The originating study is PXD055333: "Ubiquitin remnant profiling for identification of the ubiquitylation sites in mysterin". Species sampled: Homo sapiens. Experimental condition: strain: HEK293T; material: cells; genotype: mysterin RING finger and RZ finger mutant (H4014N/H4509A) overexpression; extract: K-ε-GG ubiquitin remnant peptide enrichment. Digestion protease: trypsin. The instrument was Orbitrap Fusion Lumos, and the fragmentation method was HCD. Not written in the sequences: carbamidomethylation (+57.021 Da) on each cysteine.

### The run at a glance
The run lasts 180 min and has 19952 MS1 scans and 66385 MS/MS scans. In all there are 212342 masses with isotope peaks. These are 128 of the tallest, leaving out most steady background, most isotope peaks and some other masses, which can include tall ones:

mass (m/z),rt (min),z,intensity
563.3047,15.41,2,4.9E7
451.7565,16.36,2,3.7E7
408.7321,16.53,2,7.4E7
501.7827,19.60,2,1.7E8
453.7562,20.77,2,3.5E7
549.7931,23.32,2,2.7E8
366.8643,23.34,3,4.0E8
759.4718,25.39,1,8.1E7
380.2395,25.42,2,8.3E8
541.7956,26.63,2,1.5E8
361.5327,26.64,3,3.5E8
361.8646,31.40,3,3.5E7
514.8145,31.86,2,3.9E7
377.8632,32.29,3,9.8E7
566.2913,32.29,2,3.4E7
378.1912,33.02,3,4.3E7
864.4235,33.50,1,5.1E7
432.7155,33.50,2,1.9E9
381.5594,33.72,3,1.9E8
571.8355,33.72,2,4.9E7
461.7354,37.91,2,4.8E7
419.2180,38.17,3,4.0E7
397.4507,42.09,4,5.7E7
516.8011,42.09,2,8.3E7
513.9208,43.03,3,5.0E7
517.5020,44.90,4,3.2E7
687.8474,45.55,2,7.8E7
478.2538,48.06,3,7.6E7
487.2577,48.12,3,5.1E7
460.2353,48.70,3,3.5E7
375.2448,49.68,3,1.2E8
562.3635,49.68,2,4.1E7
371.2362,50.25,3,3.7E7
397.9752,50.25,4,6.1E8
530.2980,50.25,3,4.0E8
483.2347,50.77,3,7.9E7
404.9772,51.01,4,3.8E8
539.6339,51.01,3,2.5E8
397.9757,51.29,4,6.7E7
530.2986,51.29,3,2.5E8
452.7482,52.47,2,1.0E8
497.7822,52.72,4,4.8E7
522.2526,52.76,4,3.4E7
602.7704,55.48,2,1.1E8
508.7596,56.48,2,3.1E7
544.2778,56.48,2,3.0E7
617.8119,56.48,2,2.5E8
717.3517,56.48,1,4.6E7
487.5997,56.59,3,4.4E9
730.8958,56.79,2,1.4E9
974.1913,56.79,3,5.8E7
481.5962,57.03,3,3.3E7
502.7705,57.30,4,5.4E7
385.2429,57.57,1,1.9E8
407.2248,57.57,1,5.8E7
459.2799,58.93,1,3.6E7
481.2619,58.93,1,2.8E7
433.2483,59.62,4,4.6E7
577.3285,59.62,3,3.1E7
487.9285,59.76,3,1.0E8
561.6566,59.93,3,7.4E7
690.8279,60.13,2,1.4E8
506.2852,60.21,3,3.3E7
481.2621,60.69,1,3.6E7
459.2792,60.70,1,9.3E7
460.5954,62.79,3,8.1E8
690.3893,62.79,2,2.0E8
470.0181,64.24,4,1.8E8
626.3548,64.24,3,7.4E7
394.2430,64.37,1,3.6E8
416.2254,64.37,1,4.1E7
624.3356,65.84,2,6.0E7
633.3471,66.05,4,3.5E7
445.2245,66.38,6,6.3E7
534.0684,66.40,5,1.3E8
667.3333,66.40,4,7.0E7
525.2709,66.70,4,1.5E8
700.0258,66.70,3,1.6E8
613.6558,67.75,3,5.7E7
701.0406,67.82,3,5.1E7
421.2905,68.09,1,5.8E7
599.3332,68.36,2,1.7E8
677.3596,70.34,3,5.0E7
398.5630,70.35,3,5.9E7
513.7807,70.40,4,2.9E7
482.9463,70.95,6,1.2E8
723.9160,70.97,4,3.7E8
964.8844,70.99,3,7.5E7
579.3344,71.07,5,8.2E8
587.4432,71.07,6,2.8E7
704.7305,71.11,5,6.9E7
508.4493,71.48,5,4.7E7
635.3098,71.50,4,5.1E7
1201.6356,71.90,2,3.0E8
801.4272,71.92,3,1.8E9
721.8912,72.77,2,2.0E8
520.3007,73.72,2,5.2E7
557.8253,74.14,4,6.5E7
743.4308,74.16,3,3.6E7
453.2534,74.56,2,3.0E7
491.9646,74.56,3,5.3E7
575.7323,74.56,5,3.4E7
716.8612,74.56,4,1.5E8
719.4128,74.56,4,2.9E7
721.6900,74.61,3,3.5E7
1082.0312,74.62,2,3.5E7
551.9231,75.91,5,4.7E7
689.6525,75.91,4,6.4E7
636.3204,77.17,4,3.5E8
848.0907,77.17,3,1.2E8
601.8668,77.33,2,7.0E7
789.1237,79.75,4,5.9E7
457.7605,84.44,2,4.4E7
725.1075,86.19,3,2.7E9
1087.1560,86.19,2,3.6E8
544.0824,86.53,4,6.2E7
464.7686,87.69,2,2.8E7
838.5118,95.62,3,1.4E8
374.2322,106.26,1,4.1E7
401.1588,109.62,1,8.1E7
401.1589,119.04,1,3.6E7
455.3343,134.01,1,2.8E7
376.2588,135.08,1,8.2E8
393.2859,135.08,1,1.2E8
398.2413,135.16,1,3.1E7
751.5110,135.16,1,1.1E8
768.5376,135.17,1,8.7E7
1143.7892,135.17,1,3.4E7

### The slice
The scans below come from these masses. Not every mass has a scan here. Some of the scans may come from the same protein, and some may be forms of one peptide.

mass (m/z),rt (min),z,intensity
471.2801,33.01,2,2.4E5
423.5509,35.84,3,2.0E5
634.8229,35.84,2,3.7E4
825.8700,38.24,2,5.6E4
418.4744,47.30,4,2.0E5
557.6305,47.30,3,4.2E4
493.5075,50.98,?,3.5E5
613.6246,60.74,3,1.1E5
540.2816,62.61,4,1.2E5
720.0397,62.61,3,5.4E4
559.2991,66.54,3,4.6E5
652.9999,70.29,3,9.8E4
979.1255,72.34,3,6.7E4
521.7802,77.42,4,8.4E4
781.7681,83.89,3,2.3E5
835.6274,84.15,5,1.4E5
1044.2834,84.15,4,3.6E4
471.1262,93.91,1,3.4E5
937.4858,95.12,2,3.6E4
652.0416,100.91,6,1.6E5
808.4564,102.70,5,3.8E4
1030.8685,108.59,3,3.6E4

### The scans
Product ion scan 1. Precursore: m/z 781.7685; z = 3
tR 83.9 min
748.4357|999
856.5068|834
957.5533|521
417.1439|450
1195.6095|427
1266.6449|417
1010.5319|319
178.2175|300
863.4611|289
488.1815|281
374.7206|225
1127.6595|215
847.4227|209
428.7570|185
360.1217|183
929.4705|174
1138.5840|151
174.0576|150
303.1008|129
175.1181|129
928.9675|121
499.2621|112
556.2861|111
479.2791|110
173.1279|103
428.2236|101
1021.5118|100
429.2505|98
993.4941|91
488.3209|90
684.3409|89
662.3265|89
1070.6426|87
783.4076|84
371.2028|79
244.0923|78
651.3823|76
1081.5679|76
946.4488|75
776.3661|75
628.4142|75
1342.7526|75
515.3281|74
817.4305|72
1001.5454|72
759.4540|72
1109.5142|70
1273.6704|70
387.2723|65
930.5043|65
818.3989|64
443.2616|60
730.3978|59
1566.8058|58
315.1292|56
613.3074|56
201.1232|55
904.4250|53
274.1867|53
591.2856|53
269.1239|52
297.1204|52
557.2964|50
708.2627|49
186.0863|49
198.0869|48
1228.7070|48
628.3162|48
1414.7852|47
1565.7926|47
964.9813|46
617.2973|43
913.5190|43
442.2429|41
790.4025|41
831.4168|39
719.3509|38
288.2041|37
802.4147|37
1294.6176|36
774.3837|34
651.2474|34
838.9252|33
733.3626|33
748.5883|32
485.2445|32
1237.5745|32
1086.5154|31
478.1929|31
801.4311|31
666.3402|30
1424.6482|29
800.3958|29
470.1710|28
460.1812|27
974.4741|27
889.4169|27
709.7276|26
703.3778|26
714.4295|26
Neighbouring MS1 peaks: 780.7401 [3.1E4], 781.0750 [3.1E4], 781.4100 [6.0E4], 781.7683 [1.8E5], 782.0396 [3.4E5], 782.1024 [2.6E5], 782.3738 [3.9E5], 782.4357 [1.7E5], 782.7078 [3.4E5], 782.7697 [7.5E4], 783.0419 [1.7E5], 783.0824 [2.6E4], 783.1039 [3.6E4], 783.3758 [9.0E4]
Leading candidate: TVK(gg)SVGMIAGGTGITPMLQVIR - very strong, 99%
Annotation: 173.1279 [a2], 175.1181 [y1], 186.0863 [internal-AGG], 201.1232 [b2], 288.2041 [y2], 387.2723 [y3], 428.7570 [y7++], 443.2616 [b3], 479.2791 [y8++], 515.3281 [y4], 628.4142 [y5], 759.4540 [y6], 800.3958 [b7-NH3], 817.4305 [b7], 856.5068 [y7], 930.5043 [b8], 957.5533 [y8], 1001.5454 [b9], 1070.6426 [y9], 1127.6595 [y10], 1228.7070 [y11], 1342.7526 [y13]

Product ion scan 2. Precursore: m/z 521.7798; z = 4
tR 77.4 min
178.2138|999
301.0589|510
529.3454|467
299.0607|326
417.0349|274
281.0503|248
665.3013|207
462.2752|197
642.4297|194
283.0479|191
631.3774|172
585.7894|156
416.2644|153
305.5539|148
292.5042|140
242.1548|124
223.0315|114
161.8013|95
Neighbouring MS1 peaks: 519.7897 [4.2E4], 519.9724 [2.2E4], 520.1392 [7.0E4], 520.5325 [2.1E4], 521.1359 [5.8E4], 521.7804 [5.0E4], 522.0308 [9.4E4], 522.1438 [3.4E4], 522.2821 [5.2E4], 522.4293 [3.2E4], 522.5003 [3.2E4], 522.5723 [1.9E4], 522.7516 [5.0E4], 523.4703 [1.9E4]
Leading candidate: YK(gg)EHPEALSCLLLQLR - strong, 90%
Annotation: 416.2644 [y3], 529.3454 [y4], 642.4297 [y5], 665.3013 [b10++]

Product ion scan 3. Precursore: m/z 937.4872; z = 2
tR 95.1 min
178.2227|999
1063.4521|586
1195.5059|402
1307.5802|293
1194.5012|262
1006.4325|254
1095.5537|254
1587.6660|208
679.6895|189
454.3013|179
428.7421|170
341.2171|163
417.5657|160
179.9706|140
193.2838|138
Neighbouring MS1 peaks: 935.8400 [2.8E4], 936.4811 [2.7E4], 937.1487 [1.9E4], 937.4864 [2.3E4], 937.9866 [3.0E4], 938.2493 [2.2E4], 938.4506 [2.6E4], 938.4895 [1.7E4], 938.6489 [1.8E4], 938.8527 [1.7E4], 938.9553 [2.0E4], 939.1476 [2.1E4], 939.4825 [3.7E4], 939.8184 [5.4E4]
Leading candidate: GVLIALLMGVNNNETCR - strong, 90%
Annotation: 454.3013 [b5], 1006.4325 [y8], 1063.4521 [y9], 1194.5012 [y10], 1307.5802 [y11]

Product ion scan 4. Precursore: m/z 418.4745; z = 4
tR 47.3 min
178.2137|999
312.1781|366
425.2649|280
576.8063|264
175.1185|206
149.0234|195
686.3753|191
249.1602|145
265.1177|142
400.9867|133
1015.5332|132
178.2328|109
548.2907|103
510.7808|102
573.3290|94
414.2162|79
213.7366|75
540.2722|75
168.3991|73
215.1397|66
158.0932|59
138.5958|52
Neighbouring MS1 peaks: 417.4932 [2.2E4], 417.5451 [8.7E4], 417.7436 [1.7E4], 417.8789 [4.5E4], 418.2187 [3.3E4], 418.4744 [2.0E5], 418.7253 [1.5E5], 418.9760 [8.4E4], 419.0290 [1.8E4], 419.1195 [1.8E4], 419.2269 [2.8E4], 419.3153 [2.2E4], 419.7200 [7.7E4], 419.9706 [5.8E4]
Leading candidate: IEYIHSK(gg)NFIHR - very strong, 99%
Annotation: 158.0932 [y1-NH3], 175.1185 [y1], 215.1397 [a2], 312.1781 [y2], 414.2162 [p-NH3++++], 425.2649 [y3], 576.8063 [y8++], 686.3753 [y5], 1015.5332 [y7]

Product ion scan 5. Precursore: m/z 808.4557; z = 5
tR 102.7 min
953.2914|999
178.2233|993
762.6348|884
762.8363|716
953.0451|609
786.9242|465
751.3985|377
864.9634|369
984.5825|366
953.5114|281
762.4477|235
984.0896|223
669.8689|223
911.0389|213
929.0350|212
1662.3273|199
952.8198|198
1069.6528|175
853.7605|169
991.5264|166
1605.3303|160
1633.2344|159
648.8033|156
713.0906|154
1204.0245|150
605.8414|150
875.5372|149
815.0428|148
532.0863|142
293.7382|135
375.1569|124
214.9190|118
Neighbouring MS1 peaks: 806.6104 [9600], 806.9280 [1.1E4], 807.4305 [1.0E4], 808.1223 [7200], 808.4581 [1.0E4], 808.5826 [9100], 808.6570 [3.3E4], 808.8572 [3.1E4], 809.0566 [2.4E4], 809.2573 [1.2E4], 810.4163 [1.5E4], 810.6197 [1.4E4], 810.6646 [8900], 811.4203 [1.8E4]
Leading candidate: MVPPVQVSPLIKLGRYSALFLGVAYGATRYNYLKPR - weak, 60%
Annotation: 605.8414 [y9++], 669.8689 [y11++], 751.3985 [y12++], 786.9242 [y13++], 864.9634 [y15++], 953.5114 [y7]

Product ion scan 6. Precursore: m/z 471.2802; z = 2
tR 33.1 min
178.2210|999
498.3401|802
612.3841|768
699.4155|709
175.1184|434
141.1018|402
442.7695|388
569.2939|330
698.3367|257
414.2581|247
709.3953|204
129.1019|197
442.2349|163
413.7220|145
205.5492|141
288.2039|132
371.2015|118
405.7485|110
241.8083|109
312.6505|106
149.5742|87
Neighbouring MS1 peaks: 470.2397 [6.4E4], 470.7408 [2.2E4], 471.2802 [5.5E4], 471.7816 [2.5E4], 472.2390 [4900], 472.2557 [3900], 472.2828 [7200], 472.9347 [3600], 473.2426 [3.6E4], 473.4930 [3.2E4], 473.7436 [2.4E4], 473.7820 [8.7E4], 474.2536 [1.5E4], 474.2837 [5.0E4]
Leading candidate: K(gg)SNPIIR - very strong, 99%
Annotation: 175.1184 [y1], 288.2039 [y2], 498.3401 [y4], 612.3841 [y5], 699.4155 [y6]

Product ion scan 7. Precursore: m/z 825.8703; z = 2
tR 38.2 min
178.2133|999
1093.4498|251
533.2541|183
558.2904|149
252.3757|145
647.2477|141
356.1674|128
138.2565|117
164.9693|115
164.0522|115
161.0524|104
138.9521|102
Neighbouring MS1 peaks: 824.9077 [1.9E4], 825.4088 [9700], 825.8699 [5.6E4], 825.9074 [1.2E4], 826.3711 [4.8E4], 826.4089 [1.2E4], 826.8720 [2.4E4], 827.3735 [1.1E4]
Leading candidate: DSLK(gg)NANTCPTCR - weak, 60%
Annotation: 533.2541 [y4], 558.2904 [b4], 1093.4498 [y9]

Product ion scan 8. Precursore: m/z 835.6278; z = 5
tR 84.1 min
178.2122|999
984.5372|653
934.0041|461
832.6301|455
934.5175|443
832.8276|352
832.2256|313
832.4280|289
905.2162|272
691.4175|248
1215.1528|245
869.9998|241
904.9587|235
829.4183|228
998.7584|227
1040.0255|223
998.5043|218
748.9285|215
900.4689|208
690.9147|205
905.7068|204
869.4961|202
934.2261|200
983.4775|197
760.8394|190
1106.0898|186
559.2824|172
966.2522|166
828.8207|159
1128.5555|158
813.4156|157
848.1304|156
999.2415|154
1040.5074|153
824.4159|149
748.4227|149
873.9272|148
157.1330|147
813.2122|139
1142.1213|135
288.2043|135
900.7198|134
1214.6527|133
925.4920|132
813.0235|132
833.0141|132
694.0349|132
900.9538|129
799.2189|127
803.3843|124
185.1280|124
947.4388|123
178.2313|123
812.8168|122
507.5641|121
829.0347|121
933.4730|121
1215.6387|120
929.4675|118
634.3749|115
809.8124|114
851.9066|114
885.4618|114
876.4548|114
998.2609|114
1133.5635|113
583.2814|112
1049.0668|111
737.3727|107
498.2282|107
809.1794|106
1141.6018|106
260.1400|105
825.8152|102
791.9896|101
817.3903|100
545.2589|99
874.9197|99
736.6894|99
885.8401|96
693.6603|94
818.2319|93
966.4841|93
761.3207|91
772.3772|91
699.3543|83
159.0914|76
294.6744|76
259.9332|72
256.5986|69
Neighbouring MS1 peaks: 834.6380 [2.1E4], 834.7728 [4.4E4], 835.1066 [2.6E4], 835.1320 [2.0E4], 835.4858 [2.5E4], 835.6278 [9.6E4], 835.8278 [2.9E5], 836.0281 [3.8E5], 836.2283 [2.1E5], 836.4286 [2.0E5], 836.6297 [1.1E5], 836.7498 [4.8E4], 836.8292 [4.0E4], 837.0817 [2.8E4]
Leading candidate: AIMKDPDDHTVCHLLFANQTEK(gg)DILLRPELEELR - strong, 90%
Annotation: 157.1330 [a2], 185.1280 [b2], 288.2043 [y2], 507.5641 [b13+++], 545.2589 [b14+++], 559.2824 [b5], 634.3749 [y10++], 690.9147 [y11++], 691.4175 [y11++ iso1], 693.6603 [b18+++], 748.4227 [y12++], 748.9285 [y12++ iso1], 760.8394 [b13++], 817.3903 [b14++], 832.2256 [p-NH3^5], 832.4280 [p-NH3^5 iso1], 832.6301 [p-NH3^5 iso2], 832.8276 [p-NH3^5 iso3], 869.4961 [y13++], 869.9998 [y13++ iso1], 873.9272 [b15++], 885.4618 [y7], 925.4920 [y14-NH3++], 934.0041 [y14++], 947.4388 [b16++], 984.5372 [y15++], 1214.6527 [y19++], 1215.1528 [y19++ iso1]

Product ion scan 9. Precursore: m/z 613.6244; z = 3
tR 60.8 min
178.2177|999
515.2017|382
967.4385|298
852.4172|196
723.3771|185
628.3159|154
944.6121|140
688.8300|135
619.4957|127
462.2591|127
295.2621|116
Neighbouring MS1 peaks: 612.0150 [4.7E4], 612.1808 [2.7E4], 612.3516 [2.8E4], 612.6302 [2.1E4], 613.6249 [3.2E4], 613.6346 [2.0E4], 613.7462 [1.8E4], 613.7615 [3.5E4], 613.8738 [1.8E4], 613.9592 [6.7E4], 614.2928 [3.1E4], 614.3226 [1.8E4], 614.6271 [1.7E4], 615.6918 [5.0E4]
Leading candidate: K(gg)QQELMDENFDLSK - strong, 90%
Annotation: 462.2591 [y4], 628.3159 [b4], 723.3771 [y6], 852.4172 [y7], 967.4385 [y8]

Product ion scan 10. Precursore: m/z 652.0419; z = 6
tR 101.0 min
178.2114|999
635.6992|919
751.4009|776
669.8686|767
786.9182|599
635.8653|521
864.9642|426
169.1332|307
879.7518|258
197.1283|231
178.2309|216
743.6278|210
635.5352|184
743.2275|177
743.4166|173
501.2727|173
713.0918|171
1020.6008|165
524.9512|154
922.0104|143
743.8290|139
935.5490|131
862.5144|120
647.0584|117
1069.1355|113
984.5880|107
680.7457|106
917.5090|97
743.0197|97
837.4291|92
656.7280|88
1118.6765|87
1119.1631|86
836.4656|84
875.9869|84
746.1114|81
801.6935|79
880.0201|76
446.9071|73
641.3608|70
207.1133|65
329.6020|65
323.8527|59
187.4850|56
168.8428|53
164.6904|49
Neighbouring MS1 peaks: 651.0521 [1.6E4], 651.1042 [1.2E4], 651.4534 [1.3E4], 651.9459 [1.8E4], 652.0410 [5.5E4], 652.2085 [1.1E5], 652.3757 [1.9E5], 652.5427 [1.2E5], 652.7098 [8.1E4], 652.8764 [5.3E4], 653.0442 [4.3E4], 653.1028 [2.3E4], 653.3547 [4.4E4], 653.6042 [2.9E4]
Leading candidate: VPPVQVSPLIKLGRYSALFLGVAYGATRYNYLKPR - weak, 60%
Annotation: 169.1332 [a2], 197.1283 [b2], 446.9071 [y11+++], 501.2727 [y12+++], 524.9512 [y13+++], 635.5352 [y34^6], 641.3608 [y10++], 669.8686 [y11++], 746.1114 [b21+++], 751.4009 [y12++], 786.9182 [y13++], 836.4656 [y14++], 864.9642 [y15++], 1118.6765 [b21++]

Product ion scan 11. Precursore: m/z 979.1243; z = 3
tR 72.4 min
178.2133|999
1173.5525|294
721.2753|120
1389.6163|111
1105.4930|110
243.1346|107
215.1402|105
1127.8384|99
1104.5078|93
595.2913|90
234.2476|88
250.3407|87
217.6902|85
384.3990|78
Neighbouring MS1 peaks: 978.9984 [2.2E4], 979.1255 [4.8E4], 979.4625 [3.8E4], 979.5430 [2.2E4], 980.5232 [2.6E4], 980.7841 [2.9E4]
Leading candidate: IEVGDVNPSETQYISEPK(gg)LCPECR with an M+1 precursor - weak, 55%
Annotation: 215.1402 [a2], 243.1346 [b2], 721.2753 [y5], 1104.5078 [y17++], 1173.5525 [y8], 1389.6163 [y10]

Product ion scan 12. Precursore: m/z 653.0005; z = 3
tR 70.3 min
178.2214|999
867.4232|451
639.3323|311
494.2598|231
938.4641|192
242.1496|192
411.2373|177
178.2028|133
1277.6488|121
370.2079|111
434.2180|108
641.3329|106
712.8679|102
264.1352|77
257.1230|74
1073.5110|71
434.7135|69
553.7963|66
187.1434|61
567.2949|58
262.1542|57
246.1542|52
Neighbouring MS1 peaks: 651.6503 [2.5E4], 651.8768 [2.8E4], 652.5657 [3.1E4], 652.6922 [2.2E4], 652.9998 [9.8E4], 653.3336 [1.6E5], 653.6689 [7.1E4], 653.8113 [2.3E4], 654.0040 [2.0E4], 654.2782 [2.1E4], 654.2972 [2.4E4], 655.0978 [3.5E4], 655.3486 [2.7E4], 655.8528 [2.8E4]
Leading candidate: LQQYFPK(gg)APEFPSYK - very strong, 99%
Annotation: 242.1496 [b2], 257.1230 [internal-QQ], 370.2079 [b3], 411.2373 [internal-PK(gg)A], 434.2180 [y7++], 494.2598 [y4], 639.3323 [y10++], 641.3329 [y5], 712.8679 [y11++], 867.4232 [y7], 938.4641 [y8], 1277.6488 [y10]

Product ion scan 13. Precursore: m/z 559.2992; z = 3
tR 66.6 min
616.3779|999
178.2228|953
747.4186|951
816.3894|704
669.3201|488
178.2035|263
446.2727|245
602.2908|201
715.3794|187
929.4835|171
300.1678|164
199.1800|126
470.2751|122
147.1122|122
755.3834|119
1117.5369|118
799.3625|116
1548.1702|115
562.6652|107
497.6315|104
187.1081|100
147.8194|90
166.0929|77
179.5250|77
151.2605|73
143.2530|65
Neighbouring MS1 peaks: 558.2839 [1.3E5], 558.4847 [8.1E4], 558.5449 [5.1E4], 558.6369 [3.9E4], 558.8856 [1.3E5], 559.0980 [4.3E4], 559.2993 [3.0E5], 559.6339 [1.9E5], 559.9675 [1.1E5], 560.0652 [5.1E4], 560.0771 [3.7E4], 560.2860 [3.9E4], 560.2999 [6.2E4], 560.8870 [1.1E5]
Leading candidate: DVKPDNFLMGLGK(gg)K - very strong, 98%
Annotation: 147.1122 [y1], 187.1081 [a2], 300.1678 [internal-GK(gg)], 446.2727 [y3], 470.2751 [internal-GLGK(gg)], 616.3779 [y5], 669.3201 [b6], 747.4186 [y6], 799.3625 [b7-NH3], 816.3894 [b7], 1117.5369 [b10]

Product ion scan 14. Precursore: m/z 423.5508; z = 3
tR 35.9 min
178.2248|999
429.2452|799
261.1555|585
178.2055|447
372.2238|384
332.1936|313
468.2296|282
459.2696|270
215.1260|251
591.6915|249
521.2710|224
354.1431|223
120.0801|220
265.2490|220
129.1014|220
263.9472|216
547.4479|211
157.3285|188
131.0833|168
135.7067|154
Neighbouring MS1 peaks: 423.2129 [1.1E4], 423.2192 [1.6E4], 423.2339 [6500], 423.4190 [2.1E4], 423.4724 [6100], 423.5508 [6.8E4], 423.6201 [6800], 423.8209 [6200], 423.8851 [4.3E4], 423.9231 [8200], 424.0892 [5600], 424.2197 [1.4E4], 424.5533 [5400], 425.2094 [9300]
Leading candidate: DTHPK(gg)FPAGGK - strong, 90%
Annotation: 120.0801 [immonium F], 129.1014 [y1-H2O], 131.0833 [y3++], 215.1260 [y5++], 261.1555 [y3], 332.1936 [y4], 354.1431 [b3], 429.2452 [y5]

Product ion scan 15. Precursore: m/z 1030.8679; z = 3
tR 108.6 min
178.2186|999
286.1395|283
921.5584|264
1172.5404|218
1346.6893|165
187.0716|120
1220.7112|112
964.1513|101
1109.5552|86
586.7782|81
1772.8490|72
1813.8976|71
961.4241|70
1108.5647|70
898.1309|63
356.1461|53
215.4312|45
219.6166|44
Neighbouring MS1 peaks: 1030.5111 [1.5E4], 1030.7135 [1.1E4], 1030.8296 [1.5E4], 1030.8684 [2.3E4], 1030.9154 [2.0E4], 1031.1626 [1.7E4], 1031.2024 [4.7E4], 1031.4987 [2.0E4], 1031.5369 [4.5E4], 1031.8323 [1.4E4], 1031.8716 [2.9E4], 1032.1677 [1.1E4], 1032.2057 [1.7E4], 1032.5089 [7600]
Leading candidate: GEVLPEEITEESLEESVGK(gg)PLYLIFR - weak, 60%
Annotation: 187.0716 [b2], 286.1395 [b3], 356.1461 [internal-PEE], 921.5584 [y7], 1220.7112 [y9], 1346.6893 [y22++]

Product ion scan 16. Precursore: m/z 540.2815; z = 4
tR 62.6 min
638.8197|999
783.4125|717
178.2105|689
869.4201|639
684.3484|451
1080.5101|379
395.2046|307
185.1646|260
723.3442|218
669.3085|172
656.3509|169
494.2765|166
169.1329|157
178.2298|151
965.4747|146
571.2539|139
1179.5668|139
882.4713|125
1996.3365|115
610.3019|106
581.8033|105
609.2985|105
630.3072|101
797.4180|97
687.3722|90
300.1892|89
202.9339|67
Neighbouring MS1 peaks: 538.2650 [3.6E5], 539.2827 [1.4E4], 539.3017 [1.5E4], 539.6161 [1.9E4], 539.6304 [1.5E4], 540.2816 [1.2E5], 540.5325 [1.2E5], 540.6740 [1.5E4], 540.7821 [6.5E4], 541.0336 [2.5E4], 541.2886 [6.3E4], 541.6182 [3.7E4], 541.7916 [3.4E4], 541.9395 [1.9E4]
Leading candidate: TFHGAGLVVPVDK(gg)NDVGYR - very strong, 99%
Annotation: 395.2046 [y3], 494.2765 [y4], 571.2539 [b6], 609.2985 [y5], 630.3072 [y10-NH3++], 638.8197 [y10++], 656.3509 [a7], 684.3484 [b7], 723.3442 [y6], 783.4125 [b8], 882.4713 [b9], 965.4747 [y7], 1080.5101 [y8], 1179.5668 [y9]

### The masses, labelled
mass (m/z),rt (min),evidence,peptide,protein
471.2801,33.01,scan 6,K(gg)SNPIIR,CYB5R3
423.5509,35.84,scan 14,DTHPK(gg)FPAGGK,CYB5R3
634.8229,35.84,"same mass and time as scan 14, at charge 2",DTHPK(gg)FPAGGK,CYB5R3
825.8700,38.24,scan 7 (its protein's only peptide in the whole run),DSLK(gg)NANTCPTCR (uncertain),"RNF4, if the peptide is right (rests on one peptide)"
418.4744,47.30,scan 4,IEYIHSK(gg)NFIHR,CSNK1E (or a close relative)
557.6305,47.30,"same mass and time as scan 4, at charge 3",IEYIHSK(gg)NFIHR,CSNK1E (or a close relative)
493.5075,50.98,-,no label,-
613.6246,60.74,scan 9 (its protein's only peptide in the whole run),K(gg)QQELMDENFDLSK,CALCOCO2 (rests on one peptide)
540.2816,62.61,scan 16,TFHGAGLVVPVDK(gg)NDVGYR,HPF1
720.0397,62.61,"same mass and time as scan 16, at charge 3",TFHGAGLVVPVDK(gg)NDVGYR,HPF1
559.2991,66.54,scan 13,DVKPDNFLMGLGK(gg)K,CSNK1E (or a close relative)
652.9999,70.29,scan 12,LQQYFPK(gg)APEFPSYK,USP48
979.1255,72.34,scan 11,IEVGDVNPSETQYISEPK(gg)LCPECR with an M+1 precursor (uncertain),"USP48, if the peptide is right"
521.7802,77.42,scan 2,YK(gg)EHPEALSCLLLQLR,INTS3
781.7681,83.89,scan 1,TVK(gg)SVGMIAGGTGITPMLQVIR,CYB5R3
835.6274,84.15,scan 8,AIMKDPDDHTVCHLLFANQTEK(gg)DILLRPELEELR,CYB5R3
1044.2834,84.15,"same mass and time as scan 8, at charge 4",AIMKDPDDHTVCHLLFANQTEK(gg)DILLRPELEELR,CYB5R3
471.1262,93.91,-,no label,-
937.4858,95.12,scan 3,GVLIALLMGVNNNETCR,BAG5
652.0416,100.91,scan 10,VPPVQVSPLIKLGRYSALFLGVAYGATRYNYLKPR (uncertain),"ATP5ME, if the peptide is right"
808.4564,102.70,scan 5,MVPPVQVSPLIKLGRYSALFLGVAYGATRYNYLKPR (uncertain),"ATP5ME, if the peptide is right"
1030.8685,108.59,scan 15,GEVLPEEITEESLEESVGK(gg)PLYLIFR (uncertain),"INTS3, if the peptide is right"

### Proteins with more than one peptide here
- Scans 1, 6, 8 and 14: 4 peptides of NADH-cytochrome b5 reductase 3 (CYB5R3, P00387). These scans cover residues 116-126 and 164-226 of its 301 residues.
- Scans 4 and 13: 2 peptides of Casein kinase I isoform epsilon (CSNK1E, P49674). These scans cover residues 116-141 of its 416 residues. Each could also come from a close relative.